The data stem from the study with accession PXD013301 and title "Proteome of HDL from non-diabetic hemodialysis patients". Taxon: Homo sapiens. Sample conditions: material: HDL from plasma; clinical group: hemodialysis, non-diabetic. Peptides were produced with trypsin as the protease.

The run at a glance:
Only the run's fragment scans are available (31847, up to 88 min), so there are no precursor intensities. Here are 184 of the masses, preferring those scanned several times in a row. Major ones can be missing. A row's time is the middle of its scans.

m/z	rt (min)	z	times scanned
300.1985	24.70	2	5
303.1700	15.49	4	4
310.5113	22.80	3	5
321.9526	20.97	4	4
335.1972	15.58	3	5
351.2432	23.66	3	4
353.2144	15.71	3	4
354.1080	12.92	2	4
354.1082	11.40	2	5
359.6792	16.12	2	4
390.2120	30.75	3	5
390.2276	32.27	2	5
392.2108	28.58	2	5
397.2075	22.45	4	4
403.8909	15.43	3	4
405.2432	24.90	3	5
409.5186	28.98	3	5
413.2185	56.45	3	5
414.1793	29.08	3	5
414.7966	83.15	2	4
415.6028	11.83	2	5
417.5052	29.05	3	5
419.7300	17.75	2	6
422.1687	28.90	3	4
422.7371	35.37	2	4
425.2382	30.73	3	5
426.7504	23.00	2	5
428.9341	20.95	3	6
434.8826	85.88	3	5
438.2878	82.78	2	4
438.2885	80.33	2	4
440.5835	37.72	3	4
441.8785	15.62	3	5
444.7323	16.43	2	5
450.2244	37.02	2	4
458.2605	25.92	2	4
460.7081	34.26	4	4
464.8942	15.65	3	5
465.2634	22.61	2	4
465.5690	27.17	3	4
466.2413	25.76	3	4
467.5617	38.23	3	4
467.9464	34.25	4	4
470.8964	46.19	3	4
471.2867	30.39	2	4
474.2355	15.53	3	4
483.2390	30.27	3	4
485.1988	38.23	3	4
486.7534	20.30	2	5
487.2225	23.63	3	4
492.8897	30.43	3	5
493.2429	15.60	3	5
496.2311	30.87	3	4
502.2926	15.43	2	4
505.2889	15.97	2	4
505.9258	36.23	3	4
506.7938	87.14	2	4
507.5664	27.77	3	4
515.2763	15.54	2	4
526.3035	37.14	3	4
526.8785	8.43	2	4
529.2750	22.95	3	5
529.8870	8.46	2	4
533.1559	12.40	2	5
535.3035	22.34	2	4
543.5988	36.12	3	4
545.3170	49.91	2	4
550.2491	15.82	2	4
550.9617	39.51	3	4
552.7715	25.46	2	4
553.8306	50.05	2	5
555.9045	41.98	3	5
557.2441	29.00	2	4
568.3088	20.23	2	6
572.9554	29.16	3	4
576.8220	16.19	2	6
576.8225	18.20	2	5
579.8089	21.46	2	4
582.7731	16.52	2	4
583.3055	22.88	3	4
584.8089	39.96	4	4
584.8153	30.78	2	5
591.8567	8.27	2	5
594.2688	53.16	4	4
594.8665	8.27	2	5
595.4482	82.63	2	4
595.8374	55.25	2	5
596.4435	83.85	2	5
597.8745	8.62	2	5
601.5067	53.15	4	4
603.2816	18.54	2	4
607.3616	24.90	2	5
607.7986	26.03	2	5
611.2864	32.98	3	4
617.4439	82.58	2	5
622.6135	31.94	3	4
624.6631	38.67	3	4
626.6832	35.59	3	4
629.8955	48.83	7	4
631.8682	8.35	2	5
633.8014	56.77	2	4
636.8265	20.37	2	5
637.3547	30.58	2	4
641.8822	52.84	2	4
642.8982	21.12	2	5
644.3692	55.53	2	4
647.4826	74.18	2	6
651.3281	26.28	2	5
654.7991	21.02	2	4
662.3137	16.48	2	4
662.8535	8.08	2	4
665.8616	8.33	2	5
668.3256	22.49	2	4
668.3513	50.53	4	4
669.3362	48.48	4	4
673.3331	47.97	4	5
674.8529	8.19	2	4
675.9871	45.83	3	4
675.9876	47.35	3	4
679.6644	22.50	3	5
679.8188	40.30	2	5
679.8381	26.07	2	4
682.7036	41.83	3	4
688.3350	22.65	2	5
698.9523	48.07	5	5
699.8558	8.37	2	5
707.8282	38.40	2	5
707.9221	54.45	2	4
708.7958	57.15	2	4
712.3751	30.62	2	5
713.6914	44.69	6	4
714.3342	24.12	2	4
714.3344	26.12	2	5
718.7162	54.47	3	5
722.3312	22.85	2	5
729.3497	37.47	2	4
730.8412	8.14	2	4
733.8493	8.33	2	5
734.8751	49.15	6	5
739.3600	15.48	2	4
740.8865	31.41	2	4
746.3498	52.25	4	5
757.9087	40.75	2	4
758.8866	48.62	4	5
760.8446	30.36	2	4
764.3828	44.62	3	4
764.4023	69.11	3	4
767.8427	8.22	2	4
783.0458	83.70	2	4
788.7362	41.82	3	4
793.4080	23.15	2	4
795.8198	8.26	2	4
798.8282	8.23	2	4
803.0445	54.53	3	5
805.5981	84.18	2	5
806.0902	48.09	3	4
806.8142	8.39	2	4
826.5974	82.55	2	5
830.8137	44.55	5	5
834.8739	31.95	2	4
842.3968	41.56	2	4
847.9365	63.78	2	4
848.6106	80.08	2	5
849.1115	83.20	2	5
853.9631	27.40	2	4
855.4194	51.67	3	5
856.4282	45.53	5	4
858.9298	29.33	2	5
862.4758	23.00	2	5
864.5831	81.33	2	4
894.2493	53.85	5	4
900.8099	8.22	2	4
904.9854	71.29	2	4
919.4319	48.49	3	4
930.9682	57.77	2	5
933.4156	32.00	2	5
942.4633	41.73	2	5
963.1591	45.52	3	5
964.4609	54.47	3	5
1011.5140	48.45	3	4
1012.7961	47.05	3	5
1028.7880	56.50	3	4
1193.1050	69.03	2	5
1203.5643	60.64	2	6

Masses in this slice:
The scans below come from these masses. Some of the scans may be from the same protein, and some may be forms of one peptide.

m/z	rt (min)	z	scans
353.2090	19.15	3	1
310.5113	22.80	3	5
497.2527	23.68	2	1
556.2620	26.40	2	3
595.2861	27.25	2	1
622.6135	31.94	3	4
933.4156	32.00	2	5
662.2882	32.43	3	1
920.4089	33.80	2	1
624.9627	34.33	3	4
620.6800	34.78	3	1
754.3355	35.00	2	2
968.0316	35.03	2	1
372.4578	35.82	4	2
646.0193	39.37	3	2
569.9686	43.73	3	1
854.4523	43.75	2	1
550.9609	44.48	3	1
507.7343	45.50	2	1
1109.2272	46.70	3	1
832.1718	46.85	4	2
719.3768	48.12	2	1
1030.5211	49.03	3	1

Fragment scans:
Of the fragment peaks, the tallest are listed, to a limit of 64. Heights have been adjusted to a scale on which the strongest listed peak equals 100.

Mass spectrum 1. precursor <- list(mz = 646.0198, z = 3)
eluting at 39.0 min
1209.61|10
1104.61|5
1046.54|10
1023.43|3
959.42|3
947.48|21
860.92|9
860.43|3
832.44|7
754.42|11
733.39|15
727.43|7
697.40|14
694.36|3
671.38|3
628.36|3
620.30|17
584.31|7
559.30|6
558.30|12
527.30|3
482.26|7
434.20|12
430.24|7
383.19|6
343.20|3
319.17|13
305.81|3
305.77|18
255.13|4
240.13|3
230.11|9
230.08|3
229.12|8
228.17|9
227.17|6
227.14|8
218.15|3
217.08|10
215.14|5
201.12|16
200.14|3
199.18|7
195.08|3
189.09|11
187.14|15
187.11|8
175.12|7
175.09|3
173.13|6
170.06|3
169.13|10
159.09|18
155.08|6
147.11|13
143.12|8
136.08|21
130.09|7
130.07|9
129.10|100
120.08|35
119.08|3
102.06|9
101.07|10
Best hit: VKDLATVYVDVLK(+58.01)DSGR
Estimated confidence: leaning
From: Apolipoprotein A-I (APOA1, P02647), if the peptide is right
Peaks accounted for: Y immonium at 136.08; y1 at 175.12; b2 at 228.17; y3 at 319.17; b3 at 343.20; y4 at 434.20; y5 at 620.30; b6 at 628.36; b7 at 727.43; y6 at 733.39; y7 at 832.44; y8 at 947.48; y9 at 1046.54; b10 at 1104.61; y10 at 1209.61

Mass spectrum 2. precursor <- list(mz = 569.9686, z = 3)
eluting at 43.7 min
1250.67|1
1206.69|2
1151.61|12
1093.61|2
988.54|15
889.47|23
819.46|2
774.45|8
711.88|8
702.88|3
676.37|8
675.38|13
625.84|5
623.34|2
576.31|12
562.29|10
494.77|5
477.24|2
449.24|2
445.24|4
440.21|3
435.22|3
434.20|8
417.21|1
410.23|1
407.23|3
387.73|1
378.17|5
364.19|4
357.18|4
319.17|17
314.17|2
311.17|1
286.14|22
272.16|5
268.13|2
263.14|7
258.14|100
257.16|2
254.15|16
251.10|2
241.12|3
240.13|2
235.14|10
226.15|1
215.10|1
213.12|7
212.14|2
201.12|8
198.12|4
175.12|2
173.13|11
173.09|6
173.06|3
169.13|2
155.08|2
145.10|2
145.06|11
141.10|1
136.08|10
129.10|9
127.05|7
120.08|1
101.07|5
Best hit: (+57.02)-DLATVYVDVLKDSGR
Estimated confidence: tentative
Other possibilities: D(+57.02)LATVYVDVLKDSGR (doubtful)
From: Apolipoprotein A-I (APOA1, P02647)
Peaks accounted for, taking the likeliest candidate: Y immonium at 136.08; a1 at 145.06; int AT-CO at 145.10; int AT-H2O at 155.08; b1 at 173.06; int AT at 173.09; int TV-CO at 173.13; y1 at 175.12; int TV at 201.12; int VD at 215.10; int VY-CO at 235.14; int ATV-H2O at 254.15; a2 at 258.14; int VY at 263.14; b2-H2O at 268.13; int ATV at 272.16; b2 at 286.14; int VDV at 314.17; y3 at 319.17; b3 at 357.18; int TVY at 364.19; int YVD at 378.17; y7++ at 387.73; y4 at 434.20; int ATVY at 435.22; b4-H2O at 440.21; y8++ at 445.24; int VYVD at 477.24; y9++ at 494.77; y5 at 562.29; y10++ at 576.31; y11++ at 625.84; y6 at 675.38; y12++ at 676.37; y13-H2O++ at 702.88; y13++ at 711.88; y7 at 774.45; y8 at 889.47; y9 at 988.54; y10 at 1151.61; y11 at 1250.67

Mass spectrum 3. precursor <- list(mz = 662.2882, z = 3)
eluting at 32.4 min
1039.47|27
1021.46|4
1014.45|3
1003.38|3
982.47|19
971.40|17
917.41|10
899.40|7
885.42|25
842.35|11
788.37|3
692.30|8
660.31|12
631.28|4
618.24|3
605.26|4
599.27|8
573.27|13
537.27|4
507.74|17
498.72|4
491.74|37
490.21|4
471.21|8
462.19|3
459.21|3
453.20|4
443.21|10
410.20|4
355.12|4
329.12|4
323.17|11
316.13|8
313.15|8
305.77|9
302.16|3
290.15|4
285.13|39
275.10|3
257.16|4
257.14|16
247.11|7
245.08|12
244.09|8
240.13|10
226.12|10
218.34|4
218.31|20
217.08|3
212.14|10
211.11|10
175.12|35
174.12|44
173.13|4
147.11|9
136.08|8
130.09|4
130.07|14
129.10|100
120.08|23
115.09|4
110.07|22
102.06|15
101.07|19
Best hit: unknown

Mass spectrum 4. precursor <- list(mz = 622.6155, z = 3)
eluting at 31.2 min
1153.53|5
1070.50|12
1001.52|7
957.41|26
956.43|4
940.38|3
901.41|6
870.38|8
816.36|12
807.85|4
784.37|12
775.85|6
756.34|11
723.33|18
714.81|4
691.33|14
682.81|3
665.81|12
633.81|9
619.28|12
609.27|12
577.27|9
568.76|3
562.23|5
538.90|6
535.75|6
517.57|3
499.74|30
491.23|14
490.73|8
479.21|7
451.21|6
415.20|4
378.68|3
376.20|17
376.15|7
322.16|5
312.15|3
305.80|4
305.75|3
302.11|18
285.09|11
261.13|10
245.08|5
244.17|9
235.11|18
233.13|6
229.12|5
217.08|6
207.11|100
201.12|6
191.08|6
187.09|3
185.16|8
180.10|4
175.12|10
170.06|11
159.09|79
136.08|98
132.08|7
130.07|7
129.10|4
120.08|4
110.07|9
Best hit: AYWDIM(+15.99)ISNHQN(+0.98)SNR
Estimated confidence: fairly confident
From: Serum amyloid A-4 protein (SAA4, P35542)
Peaks accounted for: H immonium at 110.07; Y immonium at 136.08; W immonium at 159.09; y1 at 175.12; int IS at 201.12; a2 at 207.11; int DI at 229.12; int IM(+15.99)-CO at 233.13; b2 at 235.11; int IM(+15.99) at 261.13; int WD at 302.11; int DIM(+15.99) at 376.15; y3 at 376.20; y6++ at 378.68; int WDI at 415.20; y8++ at 479.21; y4 at 491.23; y9++ at 535.75; int WDIM(+15.99) at 562.23; y10-CH4SO++ at 577.27; y10++ at 609.27; y5 at 619.28; y11-CH4SO++ at 633.81; y11++ at 665.81; y12-CH4SO++ at 691.33; y12-NH3++ at 714.81; y12++ at 723.33; y6 at 756.34; y13-CH4SO++ at 784.37; y13-NH3++ at 807.85; y13++ at 816.36; y7 at 870.38; y8-NH3 at 940.38; y8 at 957.41; y9 at 1070.50; y10-CH4SO at 1153.53

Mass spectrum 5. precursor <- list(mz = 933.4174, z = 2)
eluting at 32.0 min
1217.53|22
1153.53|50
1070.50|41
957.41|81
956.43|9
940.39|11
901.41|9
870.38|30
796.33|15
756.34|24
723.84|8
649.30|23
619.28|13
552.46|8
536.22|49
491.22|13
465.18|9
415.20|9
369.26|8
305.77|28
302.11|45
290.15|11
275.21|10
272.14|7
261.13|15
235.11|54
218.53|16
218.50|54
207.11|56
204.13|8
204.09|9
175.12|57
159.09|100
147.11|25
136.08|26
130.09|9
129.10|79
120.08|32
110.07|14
The same neutral mass as scan 4, in a different charge state. A modification may sit on another residue here, which would move the fragments between the two sites. Recurring here: that scan's b2, y1, y4, y5, y6, y7, y8 and y9.
Best hit: AYWDIM(+15.99)ISNHQNSN(+0.98)R
Estimated confidence: fairly confident
From: Serum amyloid A-4 protein (SAA4, P35542)
Peaks accounted for: H immonium at 110.07; Y immonium at 136.08; W immonium at 159.09; y1 at 175.12; a2 at 207.11; b2 at 235.11; int IM(+15.99) at 261.13; y2-H2O at 272.14; y2 at 290.15; int WD at 302.11; int WDI at 415.20; int YWD at 465.18; y4 at 491.22; b4 at 536.22; y5 at 619.28; b5 at 649.30; y6 at 756.34; b6 at 796.33; y7 at 870.38; precursor-CH4SO++ at 901.41; y8-NH3 at 940.39; y8 at 957.41; y9 at 1070.50; y10-CH4SO at 1153.53; y10 at 1217.53

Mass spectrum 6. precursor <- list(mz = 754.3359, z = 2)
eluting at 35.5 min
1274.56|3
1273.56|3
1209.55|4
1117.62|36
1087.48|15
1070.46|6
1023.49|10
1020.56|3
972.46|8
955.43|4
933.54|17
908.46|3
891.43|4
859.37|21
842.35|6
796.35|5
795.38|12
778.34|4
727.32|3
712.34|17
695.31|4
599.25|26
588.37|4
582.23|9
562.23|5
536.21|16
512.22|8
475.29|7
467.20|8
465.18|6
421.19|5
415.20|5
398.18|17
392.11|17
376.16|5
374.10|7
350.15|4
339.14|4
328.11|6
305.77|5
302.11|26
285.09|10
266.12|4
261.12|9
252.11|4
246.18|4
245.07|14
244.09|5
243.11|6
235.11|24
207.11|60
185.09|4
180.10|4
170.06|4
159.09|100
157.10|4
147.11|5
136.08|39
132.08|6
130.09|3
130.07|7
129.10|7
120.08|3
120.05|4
Relative to scan 5, the neutral mass is about 358.16 Da lighter. Shared peaks include that scan's b2 and b4. Shifted by that mass: scan 5's y6 to 398.18 (y3 here), y7 to 512.22 (y4 here), y8 to 599.25 (y5 here), y9 to 712.34 (y6 here), y10 to 859.37 (y7 here).
Best hit: AYWDIM(+15.99)ISNHQN
Estimated confidence: confident
From: Serum amyloid A-4 protein (SAA4, P35542)
Peaks accounted for: Y immonium at 136.08; W immonium at 159.09; a2 at 207.11; b2 at 235.11; y2-H2O at 243.11; y2-NH3 at 244.09; int NH at 252.11; y2 at 261.12; int HQ at 266.12; int WD at 302.11; int SNH at 339.14; int YW at 350.15; y3 at 398.18; int WDI at 415.20; b3 at 421.19; int YWD at 465.18; int SNHQ at 467.20; y4 at 512.22; b4 at 536.21; int WDIM(+15.99) at 562.23; y5-NH3 at 582.23; y5 at 599.25; y6-NH3 at 695.31; y6 at 712.34; y7-CH4SO at 795.38; y7-NH3 at 842.35; y7 at 859.37; y8-CH4SO at 908.46; y8-NH3 at 955.43; y8 at 972.46; y9-CH4SO at 1023.49; y9-NH3 at 1070.46; y9 at 1087.48; y10 at 1273.56

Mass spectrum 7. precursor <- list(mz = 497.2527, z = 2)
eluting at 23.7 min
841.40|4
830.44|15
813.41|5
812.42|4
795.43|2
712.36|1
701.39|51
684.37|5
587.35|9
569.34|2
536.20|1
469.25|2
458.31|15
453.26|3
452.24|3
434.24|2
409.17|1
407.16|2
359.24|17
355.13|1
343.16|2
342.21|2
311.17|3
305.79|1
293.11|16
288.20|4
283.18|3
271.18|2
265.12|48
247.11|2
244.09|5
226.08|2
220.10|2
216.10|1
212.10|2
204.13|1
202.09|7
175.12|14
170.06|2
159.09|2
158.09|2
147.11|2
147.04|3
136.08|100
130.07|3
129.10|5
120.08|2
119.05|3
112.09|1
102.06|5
Best hit: YENEVALR
Estimated confidence: confident
From: Keratin, type I cytoskeletal 10 (KRT10, P13645) (or a close relative), a common contaminant
Peaks accounted for: E immonium at 102.06; R-NH3 immonium at 112.09; Y immonium at 136.08; y1-NH3 at 158.09; y1 at 175.12; int EN-CO at 216.10; int EN-H2O at 226.08; int EN at 244.09; a2 at 265.12; y2-NH3 at 271.18; y2 at 288.20; b2 at 293.11; y3-NH3 at 342.21; int NEV at 343.16; y3 at 359.24; b3 at 407.16; y4 at 458.31; b4 at 536.20; y5-H2O at 569.34; y5 at 587.35; y6-NH3 at 684.37; y6 at 701.39; y7-H2O at 812.42; y7-NH3 at 813.41; y7 at 830.44

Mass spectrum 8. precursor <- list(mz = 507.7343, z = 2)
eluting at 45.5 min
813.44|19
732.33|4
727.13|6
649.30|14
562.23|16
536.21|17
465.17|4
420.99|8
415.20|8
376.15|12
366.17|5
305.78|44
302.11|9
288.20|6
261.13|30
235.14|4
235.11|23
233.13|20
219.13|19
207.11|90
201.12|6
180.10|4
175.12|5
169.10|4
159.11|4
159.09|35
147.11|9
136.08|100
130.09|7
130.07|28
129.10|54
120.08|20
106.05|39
Relative to scan 6, this peptide measures about 493.20 Da lighter. Recurring here: scan 6's b2 and b4. Moved by the same mass: scan 6's y5 to 106.05 (y1 here), y6 to 219.13 (y2 here), y7 to 366.17 (y3 here).
Best hit: AYWDIM(+15.99)IS
Estimated confidence: confident
From: Serum amyloid A-4 protein (SAA4, P35542)
Peaks accounted for: y1 at 106.05; Y immonium at 136.08; W immonium at 159.09; y2-H2O at 201.12; a2 at 207.11; y2 at 219.13; int IM(+15.99)-CO at 233.13; b2 at 235.11; int IM(+15.99) at 261.13; int WD at 302.11; y3 at 366.17; int DIM(+15.99) at 376.15; int WDI at 415.20; int YWD at 465.17; b4 at 536.21; int WDIM(+15.99) at 562.23; b5 at 649.30

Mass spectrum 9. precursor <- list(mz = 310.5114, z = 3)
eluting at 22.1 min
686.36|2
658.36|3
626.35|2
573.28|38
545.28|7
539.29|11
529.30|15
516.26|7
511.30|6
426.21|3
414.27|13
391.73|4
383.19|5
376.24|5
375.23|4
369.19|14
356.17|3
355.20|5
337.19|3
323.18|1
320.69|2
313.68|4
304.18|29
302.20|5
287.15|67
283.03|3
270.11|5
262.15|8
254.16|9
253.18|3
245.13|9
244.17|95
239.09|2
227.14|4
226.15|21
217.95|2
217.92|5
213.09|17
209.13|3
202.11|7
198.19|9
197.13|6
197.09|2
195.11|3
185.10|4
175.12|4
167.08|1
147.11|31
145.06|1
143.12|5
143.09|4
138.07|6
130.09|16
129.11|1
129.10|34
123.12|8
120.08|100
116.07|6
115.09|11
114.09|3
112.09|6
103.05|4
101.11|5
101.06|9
Best hit: FRPDGLPK
Estimated confidence: confident
From: Serum amyloid A-4 protein (SAA4, P35542)
Peaks accounted for: K immonium at 101.11; R-NH3 immonium at 112.09; F immonium at 120.08; y1-H2O at 129.10; R immonium at 129.11; y1-NH3 at 130.09; y1 at 147.11; int PD at 213.09; y2-H2O at 226.15; y2-NH3 at 227.14; y2 at 244.17; int RP at 254.16; b2-NH3 at 287.15; b2 at 304.18; y6++ at 313.68; int RPD at 369.19; y7++ at 391.73; y4 at 414.27; int RPDG at 426.21; b4 at 516.26; y5 at 529.30; a5 at 545.28; b5 at 573.28; y6 at 626.35; a6 at 658.36; b6 at 686.36

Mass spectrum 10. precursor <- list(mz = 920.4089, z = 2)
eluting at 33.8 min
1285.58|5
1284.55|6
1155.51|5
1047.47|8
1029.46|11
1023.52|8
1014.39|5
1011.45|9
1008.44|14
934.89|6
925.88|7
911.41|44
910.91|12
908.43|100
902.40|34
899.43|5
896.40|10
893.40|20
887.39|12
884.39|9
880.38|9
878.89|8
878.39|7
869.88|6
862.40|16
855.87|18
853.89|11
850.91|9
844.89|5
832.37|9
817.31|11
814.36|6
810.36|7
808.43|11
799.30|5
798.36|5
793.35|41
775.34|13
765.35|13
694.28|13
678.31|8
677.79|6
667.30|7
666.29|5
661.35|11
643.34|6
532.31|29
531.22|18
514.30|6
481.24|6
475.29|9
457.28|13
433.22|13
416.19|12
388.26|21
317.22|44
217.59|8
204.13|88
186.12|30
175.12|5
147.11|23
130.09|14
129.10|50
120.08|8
Best hit: DSGRDYVSQFEGSALGK and an aluminium ion in place of three protons (+23.958 Da), position not fixed by the fragments
Estimated confidence: fairly confident
From: Apolipoprotein A-I (APOA1, P02647)
Peaks accounted for: F immonium at 120.08; y1-H2O at 129.10; y1-NH3 at 130.09; y1 at 147.11; y2-H2O at 186.12; y2 at 204.13; y3 at 317.22; y4 at 388.26; b4 at 416.19; y5-H2O at 457.28; y5 at 475.29; y6-H2O at 514.30; b5 at 531.22; y6 at 532.31; a6 at 666.29; y7-H2O at 667.30; b6 at 694.28; a7 at 765.35; b7-H2O at 775.34; b7 at 793.35; y8-H2O at 814.36; y8 at 832.37; y16-H2O++ at 853.89; b8 at 880.38; precursor-H2O++ at 911.41; b9 at 1008.44; y10-H2O at 1029.46; y10 at 1047.47; b10 at 1155.51

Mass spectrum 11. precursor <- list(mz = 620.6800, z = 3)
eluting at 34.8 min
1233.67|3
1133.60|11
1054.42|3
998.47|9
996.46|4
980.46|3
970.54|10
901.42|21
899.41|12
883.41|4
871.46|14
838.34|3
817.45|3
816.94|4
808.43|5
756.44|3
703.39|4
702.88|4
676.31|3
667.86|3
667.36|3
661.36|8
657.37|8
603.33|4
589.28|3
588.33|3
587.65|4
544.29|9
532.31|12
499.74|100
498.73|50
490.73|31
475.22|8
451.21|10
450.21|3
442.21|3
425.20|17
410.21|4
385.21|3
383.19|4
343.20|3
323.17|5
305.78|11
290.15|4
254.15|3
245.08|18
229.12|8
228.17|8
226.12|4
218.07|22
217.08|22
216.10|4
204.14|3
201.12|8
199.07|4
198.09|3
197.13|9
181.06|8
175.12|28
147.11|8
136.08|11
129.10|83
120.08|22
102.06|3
Best hit: VKDLATVYVDVLKD(-18.01)SGR
Estimated confidence: leaning
Other possibilities: VKDLATVYVDVLKDS(-18.01)GR (doubtful)
From: Apolipoprotein A-I (APOA1, P02647)
Peaks accounted for, taking the likeliest candidate: Y immonium at 136.08; y1 at 175.12; b2 at 228.17; b3 at 343.20; y5 at 544.29; y16+++ at 587.65; y6 at 657.37; y12++ at 667.36; y12++ isotope at 667.86; y13++ at 702.88; y13++ isotope at 703.39; y7 at 756.44; y15-NH3++ at 808.43; y15++ at 816.94; y8 at 871.46; y9 at 970.54; y10 at 1133.60

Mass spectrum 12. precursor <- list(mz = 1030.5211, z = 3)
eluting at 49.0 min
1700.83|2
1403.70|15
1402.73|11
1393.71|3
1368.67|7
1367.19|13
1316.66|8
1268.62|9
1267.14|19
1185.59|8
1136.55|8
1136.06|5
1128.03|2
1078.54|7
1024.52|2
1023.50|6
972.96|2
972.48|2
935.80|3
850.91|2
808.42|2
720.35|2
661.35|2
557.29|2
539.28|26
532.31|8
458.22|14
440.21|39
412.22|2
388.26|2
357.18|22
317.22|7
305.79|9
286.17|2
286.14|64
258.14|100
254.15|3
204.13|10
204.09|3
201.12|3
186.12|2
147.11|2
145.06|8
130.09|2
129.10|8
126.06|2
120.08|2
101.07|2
Compared with scan 10, this peptide measures about 1249.74 Da heavier. Shared peaks include scan 10's y1, y2, y3, y4 and y6.
Best hit: (+57.02)-DLATVYVDVLKDSGRDYVSQFEGSALGK
Estimated confidence: leaning
Other possibilities: D(+57.02)LATVYVDVLKDSGRDYVSQFEGSALGK (doubtful)
From: Apolipoprotein A-I (APOA1, P02647), if the peptide is right
Peaks accounted for, taking the likeliest candidate: Q immonium at 101.07; F immonium at 120.08; y1-H2O at 129.10; y1-NH3 at 130.09; a1 at 145.06; y1 at 147.11; y2-H2O at 186.12; int TV at 201.12; y2 at 204.13; a2 at 258.14; b2 at 286.14; int LAT at 286.17; y3 at 317.22; b3 at 357.18; y4 at 388.26; b4-H2O at 440.21; b4 at 458.22; y6 at 532.31; b5-H2O at 539.28; b5 at 557.29; y7 at 661.35; b6 at 720.35; y8 at 808.42; y16++ at 850.91; y18++ at 972.48; y10 at 1023.50; precursor-H2O+++ at 1024.52; y20++ at 1078.54; y21++ at 1136.06; y21++ isotope at 1136.55; y22++ at 1185.59; y23++ at 1267.14; y12-NH3 at 1268.62; y24++ at 1316.66; y25++ at 1367.19; y26-H2O++ at 1393.71; y16 at 1700.83

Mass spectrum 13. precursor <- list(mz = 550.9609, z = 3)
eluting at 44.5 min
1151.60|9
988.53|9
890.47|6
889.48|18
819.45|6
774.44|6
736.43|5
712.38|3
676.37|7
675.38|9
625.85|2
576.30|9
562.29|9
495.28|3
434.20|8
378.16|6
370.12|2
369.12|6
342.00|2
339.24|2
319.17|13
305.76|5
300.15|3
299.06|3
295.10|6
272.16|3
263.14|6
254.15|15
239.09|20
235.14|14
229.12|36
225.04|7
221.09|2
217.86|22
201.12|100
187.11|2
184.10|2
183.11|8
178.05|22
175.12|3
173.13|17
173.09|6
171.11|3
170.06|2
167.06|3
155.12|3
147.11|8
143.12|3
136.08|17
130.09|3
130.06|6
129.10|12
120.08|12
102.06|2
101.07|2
Best hit: DLATVYVDVLKDSGR
Estimated confidence: confident
From: Apolipoprotein A-I (APOA1, P02647)
Peaks accounted for: Y immonium at 136.08; int AT at 173.09; y1 at 175.12; a2 at 201.12; b2 at 229.12; int VY-CO at 235.14; int VY at 263.14; a3 at 272.16; b3 at 300.15; y3 at 319.17; int YVD at 378.16; y4 at 434.20; y5 at 562.29; y10++ at 576.30; y11++ at 625.85; y6 at 675.38; y12++ at 676.37; y7 at 774.44; y8 at 889.48; y9 at 988.53; y10 at 1151.60

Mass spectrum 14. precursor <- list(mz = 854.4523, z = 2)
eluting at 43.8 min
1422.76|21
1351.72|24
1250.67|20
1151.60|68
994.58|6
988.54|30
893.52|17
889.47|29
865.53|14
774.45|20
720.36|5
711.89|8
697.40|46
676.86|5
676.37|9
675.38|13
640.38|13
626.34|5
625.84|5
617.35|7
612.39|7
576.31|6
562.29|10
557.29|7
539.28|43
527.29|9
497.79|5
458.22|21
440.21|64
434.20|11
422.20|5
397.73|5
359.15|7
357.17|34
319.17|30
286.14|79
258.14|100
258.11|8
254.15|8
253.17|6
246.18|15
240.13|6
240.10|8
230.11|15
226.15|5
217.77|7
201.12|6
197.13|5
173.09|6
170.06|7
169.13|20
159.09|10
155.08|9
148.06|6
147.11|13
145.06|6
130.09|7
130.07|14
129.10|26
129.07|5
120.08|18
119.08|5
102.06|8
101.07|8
Relative to scan 13, the neutral mass is about 57.03 Da heavier. Shared peaks include scan 13's y6, y7, y8, y9, y10, y10++, y11++ and y12++. Moved by the same mass: scan 13's b2 to 286.14, b3 to 357.17.
Best hit: (+57.02)-DLATVYVDVLKDSGR
Estimated confidence: tentative
Other possibilities: D(+57.02)LATVYVDVLKDSGR (doubtful)
From: Apolipoprotein A-I (APOA1, P02647), if the peptide is right
Peaks accounted for, taking the likeliest candidate: a1 at 145.06; int AT-H2O at 155.08; int AT at 173.09; int TV at 201.12; a2 at 258.14; b2 at 286.14; y3 at 319.17; b3 at 357.17; y4 at 434.20; b4-H2O at 440.21; b4 at 458.22; b5-H2O at 539.28; b5 at 557.29; y5 at 562.29; y10++ at 576.31; y11++ at 625.84; y6 at 675.38; y12++ at 676.37; y13++ at 711.89; b6 at 720.36; y7 at 774.45; y8 at 889.47; y9 at 988.54; y10 at 1151.60; y11 at 1250.67; y12 at 1351.72; y13 at 1422.76

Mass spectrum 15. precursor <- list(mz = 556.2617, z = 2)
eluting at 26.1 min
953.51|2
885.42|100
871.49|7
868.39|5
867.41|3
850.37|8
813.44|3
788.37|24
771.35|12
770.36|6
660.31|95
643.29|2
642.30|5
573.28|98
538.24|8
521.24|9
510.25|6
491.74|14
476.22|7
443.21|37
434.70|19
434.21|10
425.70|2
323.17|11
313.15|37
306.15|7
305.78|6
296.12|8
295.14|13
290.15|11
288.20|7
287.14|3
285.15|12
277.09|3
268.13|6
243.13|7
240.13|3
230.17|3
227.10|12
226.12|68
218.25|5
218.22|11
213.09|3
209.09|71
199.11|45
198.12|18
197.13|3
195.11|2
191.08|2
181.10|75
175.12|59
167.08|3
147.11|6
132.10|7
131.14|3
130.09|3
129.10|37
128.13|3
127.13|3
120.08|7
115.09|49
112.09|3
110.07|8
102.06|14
Best hit: EPPQSPWDR
Estimated confidence: confident
From: Apolipoprotein A-I (APOA1, P02647)
Peaks accounted for: a1 at 102.06; R-NH3 immonium at 112.09; y1 at 175.12; int PP at 195.11; int PQ-CO at 198.12; a2 at 199.11; b2-H2O at 209.09; int PQ at 226.12; b2 at 227.10; y4++ at 287.14; y2 at 290.15; int PQS-H2O at 295.14; b3-H2O at 306.15; int PQS at 313.15; int PPQ at 323.17; b4-H2O at 434.21; y7-NH3++ at 434.70; y7++ at 443.21; y3 at 476.22; y8++ at 491.74; b5-H2O at 521.24; y4 at 573.28; y5-H2O at 642.30; y5 at 660.31; y6-H2O at 770.36; y6-NH3 at 771.35; y6 at 788.37; y7-H2O at 867.41; y7-NH3 at 868.39; y7 at 885.42

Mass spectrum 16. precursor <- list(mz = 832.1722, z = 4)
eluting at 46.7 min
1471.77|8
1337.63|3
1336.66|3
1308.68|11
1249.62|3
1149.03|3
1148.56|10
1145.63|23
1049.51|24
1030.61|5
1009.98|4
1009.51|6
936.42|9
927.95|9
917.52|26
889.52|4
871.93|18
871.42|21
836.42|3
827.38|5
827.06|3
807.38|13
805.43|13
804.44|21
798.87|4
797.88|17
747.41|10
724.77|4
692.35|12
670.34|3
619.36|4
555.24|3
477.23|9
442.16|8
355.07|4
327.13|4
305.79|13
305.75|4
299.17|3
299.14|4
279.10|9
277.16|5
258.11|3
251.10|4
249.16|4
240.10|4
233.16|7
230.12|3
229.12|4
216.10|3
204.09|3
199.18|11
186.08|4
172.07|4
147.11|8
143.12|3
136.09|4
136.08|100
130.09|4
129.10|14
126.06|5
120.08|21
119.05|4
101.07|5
Best hit: SRVYLQGLIDC(+57.02)YLFGNSSTVLEDSKSNEK as its M+3 isotope
Estimated confidence: fairly confident
From: Serum amyloid A-4 protein (SAA4, P35542)
Peaks accounted for: Q immonium at 101.07; F immonium at 120.08; y1-H2O at 129.10; y1-NH3 at 130.09; Y immonium at 136.08; y1 at 147.11; int GN at 172.07; int ID at 229.12; y4-H2O++ at 230.12; int YL-CO at 249.16; int YL at 277.16; int LQG at 299.17; y4 at 477.23; b5 at 619.36; y6 at 692.35; b6 at 747.41; y15++ at 797.88; b7 at 804.44; y7 at 807.38; y16++ at 871.42; a8 at 889.52; b8 at 917.52; y17++ at 927.95; y8 at 936.42; y18++ at 1009.51; b9 at 1030.61; y9 at 1049.51; b10 at 1145.63; y11 at 1249.62; y12 at 1336.66

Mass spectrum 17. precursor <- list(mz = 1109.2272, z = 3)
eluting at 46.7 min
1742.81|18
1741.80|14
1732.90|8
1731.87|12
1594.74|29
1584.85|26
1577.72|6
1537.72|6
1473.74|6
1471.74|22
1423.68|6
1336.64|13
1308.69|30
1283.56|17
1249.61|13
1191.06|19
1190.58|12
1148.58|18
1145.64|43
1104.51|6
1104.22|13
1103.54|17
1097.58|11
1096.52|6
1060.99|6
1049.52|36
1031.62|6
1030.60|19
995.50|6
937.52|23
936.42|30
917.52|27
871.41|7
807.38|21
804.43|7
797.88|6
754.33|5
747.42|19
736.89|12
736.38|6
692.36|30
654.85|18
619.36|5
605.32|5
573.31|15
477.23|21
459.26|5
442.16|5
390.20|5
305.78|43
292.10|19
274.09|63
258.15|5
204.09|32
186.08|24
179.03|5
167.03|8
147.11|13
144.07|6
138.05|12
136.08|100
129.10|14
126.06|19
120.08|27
Best hit: SRVYLQGLIDC(+57.02)YLFGNSSTVLEDSKSNEK as its M+3 isotope
Estimated confidence: fairly confident
From: Serum amyloid A-4 protein (SAA4, P35542)
Peaks accounted for: F immonium at 120.08; y1-H2O at 129.10; Y immonium at 136.08; y1 at 147.11; y2-H2O at 258.15; y3 at 390.20; b8++ at 459.26; y4 at 477.23; b10++ at 573.31; y5 at 605.32; b5 at 619.36; y6 at 692.36; b6 at 747.42; y15++ at 797.88; b7 at 804.43; y7 at 807.38; y16++ at 871.41; b8 at 917.52; y8 at 936.42; b9 at 1030.60; y9 at 1049.52; b10 at 1145.64; y10 at 1148.58; y11 at 1249.61; y12 at 1336.64; y13 at 1423.68; y14 at 1537.72; y15-NH3 at 1577.72; y15 at 1594.74; y16 at 1741.80; y16 isotope at 1742.81

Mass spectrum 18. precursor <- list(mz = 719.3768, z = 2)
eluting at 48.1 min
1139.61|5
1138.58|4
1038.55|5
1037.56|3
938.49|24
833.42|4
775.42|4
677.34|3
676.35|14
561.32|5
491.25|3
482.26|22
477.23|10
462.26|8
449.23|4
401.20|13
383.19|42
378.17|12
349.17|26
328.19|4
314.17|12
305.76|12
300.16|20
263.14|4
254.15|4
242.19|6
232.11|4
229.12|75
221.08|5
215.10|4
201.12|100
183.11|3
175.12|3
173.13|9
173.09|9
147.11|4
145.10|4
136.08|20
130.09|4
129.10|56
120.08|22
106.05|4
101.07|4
Relative to scan 13, the neutral mass is about 213.12 Da lighter. The peaks in common include scan 13's b2 and b3. Moved by the same mass: that scan's y3 to 106.05 (y1 here), y4 to 221.08 (y2 here), y5 to 349.17 (y3 here), y6 to 462.26 (y4 here), y7 to 561.32 (y5 here).
Best hit: DLATVYVDVLKDS
Estimated confidence: confident
From: Apolipoprotein A-I (APOA1, P02647)
Peaks accounted for: y1 at 106.05; Y immonium at 136.08; int AT-CO at 145.10; int AT at 173.09; a2 at 201.12; int VD at 215.10; y2 at 221.08; b2 at 229.12; int LK at 242.19; int VY at 263.14; b3 at 300.16; int VDV at 314.17; int DVL at 328.19; y3 at 349.17; int YVD at 378.17; b4-H2O at 383.19; b4 at 401.20; y4 at 462.26; int VYVD at 477.23; b5-H2O at 482.26; y5 at 561.32; y6 at 676.35; y7 at 775.42; y8 at 938.49; y9 at 1037.56; y10 at 1138.58

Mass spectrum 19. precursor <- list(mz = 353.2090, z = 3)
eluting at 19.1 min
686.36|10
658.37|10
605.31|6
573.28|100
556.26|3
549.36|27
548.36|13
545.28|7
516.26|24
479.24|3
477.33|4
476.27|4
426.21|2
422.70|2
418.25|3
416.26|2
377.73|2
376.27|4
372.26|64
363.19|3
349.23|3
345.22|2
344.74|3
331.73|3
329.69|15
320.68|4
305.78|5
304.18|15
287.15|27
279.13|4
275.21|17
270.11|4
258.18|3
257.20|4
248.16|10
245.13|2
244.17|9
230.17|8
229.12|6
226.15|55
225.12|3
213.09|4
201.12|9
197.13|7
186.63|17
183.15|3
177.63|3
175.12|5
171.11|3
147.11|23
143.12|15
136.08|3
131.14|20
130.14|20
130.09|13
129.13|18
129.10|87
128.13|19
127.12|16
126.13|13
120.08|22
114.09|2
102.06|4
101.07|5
Against scan 9, this peptide measures about 128.09 Da heavier. Recurring here: scan 9's b2, b4, b5, b6 and y1. Moved by the same mass, divided by the ion's charge: that scan's y2 to 372.26 (y3 here), y6++ to 377.73 (y7++ here).
Best hit: FRPDGLPKK
Estimated confidence: confident
From: Serum amyloid A-4 protein (SAA4, P35542)
Peaks accounted for: F immonium at 120.08; y1-H2O at 129.10; y1-NH3 at 130.09; int GL-CO at 143.12; y1 at 147.11; int GL at 171.11; y3++ at 186.63; int PD at 213.09; int PK at 226.15; y2-H2O at 257.20; y2-NH3 at 258.18; int PDG at 270.11; y2 at 275.21; b2-NH3 at 287.15; b2 at 304.18; y6-NH3++ at 320.68; y3 at 372.26; y7++ at 377.73; int RPDG at 426.21; b4 at 516.26; a5 at 545.28; b5-NH3 at 556.26; b5 at 573.28; a6 at 658.37; b6 at 686.36

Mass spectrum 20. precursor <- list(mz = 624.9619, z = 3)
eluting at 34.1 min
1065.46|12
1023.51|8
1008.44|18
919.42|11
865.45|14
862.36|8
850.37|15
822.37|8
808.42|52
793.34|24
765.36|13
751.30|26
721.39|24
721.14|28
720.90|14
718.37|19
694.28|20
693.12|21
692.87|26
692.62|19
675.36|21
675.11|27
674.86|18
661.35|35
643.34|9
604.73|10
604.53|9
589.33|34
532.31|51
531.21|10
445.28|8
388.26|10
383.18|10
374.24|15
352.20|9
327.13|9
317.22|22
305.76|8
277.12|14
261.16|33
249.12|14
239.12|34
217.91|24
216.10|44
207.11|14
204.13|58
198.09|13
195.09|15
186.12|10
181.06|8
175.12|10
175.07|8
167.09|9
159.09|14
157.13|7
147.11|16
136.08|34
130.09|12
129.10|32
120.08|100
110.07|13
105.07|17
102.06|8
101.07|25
Best hit: unidentified

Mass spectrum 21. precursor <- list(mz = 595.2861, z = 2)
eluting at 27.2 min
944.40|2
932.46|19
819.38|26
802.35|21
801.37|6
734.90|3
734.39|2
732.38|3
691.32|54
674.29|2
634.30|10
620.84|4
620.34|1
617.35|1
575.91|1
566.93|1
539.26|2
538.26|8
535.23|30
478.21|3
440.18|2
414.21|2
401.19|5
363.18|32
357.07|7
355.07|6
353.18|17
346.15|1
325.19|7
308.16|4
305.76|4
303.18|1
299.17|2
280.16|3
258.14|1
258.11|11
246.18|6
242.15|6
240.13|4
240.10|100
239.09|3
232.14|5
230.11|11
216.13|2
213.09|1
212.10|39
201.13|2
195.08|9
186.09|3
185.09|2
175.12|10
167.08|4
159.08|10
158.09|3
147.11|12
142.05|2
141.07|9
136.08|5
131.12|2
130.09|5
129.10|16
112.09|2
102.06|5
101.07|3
Best hit: E(+57.02)ALQGVGDMGR
Estimated confidence: doubtful
Other possibilities: (+57.02)-EALQGVGDMGR (doubtful)
From: Serum amyloid A-4 protein (SAA4, P35542), if the peptide is right
Peaks accounted for, taking the likeliest candidate: Q immonium at 101.07; R-NH3 immonium at 112.09; y1-NH3 at 158.09; a1 at 159.08; y1 at 175.12; int QG at 186.09; a2 at 230.11; y2 at 232.14; b2-H2O at 240.10; int LQ at 242.15; b2 at 258.11; int LQG at 299.17; y3-NH3 at 346.15; b3-H2O at 353.18; y3 at 363.18; y8-H2O++ at 401.19; y4 at 478.21; y5 at 535.23; b5-H2O at 538.26; y6 at 634.30; y7-NH3 at 674.29; y7 at 691.32; y8-H2O at 801.37; y8-NH3 at 802.35; y8 at 819.38; y9 at 932.46

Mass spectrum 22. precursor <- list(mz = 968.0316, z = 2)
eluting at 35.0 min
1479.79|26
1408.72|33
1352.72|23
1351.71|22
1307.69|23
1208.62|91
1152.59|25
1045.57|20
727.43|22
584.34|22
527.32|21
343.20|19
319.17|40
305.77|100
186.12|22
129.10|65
Best hit: VKDLATVYVDVLK(+57.02)DSGR
Estimated confidence: doubtful
Other possibilities: VKDLATVYVD(+57.02)VLKDSGR (doubtful); VKDLATVYVDVLKD(+57.02)SGR (doubtful)
From: Apolipoprotein A-I (APOA1, P02647), if the peptide is right
Peaks accounted for, taking the likeliest candidate: y3 at 319.17; b3 at 343.20; b5 at 527.32; b7 at 727.43; y9 at 1045.57; y10 at 1208.62; y11 at 1307.69; y12 at 1408.72; y13 at 1479.79

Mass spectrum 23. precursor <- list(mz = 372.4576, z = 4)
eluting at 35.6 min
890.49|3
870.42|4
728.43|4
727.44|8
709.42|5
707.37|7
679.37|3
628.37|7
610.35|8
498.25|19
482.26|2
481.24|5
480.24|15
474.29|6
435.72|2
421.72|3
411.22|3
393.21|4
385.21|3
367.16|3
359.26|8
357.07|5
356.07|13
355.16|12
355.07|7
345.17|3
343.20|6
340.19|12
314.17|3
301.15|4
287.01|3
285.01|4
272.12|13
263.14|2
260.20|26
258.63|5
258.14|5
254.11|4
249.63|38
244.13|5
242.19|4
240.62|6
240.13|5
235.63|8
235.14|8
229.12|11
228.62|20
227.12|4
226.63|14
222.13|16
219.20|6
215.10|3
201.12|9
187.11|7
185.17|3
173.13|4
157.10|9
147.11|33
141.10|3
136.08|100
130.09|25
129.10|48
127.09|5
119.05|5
Best hit: VKDLATVYVDVLK with an aluminium ion in place of three protons (+23.958 Da); the site is not settled
Estimated confidence: fairly confident
From: Apolipoprotein A-I (APOA1, P02647)
Peaks accounted for: y1-H2O at 129.10; y1-NH3 at 130.09; Y immonium at 136.08; y1 at 147.11; int TV-CO at 173.13; int TV at 201.12; int DL at 229.12; int VY-CO at 235.14; y4-H2O++ at 240.62; y2-H2O at 242.19; int KD at 244.13; y4++ at 249.63; y2 at 260.20; int VY at 263.14; b3 at 343.20; y3 at 359.26; y7-NH3++ at 421.72; y4-H2O at 480.24; y4 at 498.25; b6-H2O at 610.35; b6 at 628.37; b7-H2O at 709.42; b7 at 727.44; b8 at 890.49

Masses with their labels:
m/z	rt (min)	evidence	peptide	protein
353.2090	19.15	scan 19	FRPDGLPKK	SAA4
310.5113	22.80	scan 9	FRPDGLPK	SAA4
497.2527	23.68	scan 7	YENEVALR	KRT10 (or a close relative), a contaminant
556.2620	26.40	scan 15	EPPQSPWDR	APOA1
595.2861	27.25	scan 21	E(+57.02)ALQGVGDMGR (only a guess)	SAA4, if the peptide is right
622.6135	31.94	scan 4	AYWDIM(+15.99)ISNHQN(+0.98)SNR	SAA4
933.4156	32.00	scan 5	AYWDIM(+15.99)ISNHQNSN(+0.98)R	SAA4
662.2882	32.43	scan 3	unlabelled	-
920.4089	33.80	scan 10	DSGRDYVSQFEGSALGK plus an aluminium ion in place of three protons (+23.958 Da), site not determined	APOA1
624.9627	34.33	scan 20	unlabelled	-
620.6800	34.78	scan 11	VKDLATVYVDVLKD(-18.01)SGR (site uncertain)	APOA1
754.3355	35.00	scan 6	AYWDIM(+15.99)ISNHQN	SAA4
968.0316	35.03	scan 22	VKDLATVYVDVLK(+57.02)DSGR (only a guess)	APOA1, if the peptide is right
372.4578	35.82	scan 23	VKDLATVYVDVLK with an aluminium ion in place of three protons (+23.958 Da) (unlocalised)	APOA1
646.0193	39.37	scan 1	VKDLATVYVDVLK(+58.01)DSGR (uncertain)	APOA1, if the peptide is right
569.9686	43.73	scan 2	(+57.02)-DLATVYVDVLKDSGR (site uncertain)	APOA1
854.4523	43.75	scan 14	(+57.02)-DLATVYVDVLKDSGR (uncertain)	APOA1, if the peptide is right
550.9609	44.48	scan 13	DLATVYVDVLKDSGR	APOA1
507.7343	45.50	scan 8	AYWDIM(+15.99)IS	SAA4
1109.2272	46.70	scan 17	SRVYLQGLIDC(+57.02)YLFGNSSTVLEDSKSNEK as its M+3 isotope	SAA4
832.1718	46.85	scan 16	SRVYLQGLIDC(+57.02)YLFGNSSTVLEDSKSNEK as its M+3 isotope	SAA4
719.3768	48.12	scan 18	DLATVYVDVLKDS	APOA1
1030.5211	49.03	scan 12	(+57.02)-DLATVYVDVLKDSGRDYVSQFEGSALGK (uncertain)	APOA1, if the peptide is right

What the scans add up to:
- Scans 2, 10, 11, 13, 15, 18 and 23: 6 peptides of Apolipoprotein A-I (APOA1, P02647). These scans cover residues 26-64 of its 267 residues. Scans 1, 12, 14 and 22 may belong here too.
- Scans 4, 5, 6, 8, 9, 16, 17 and 19: 6 peptides of Serum amyloid A-4 protein (SAA4, P35542). These scans cover residues 38-52, 79-107 and 121-129 of its 130 residues. Scan 21 may belong here too.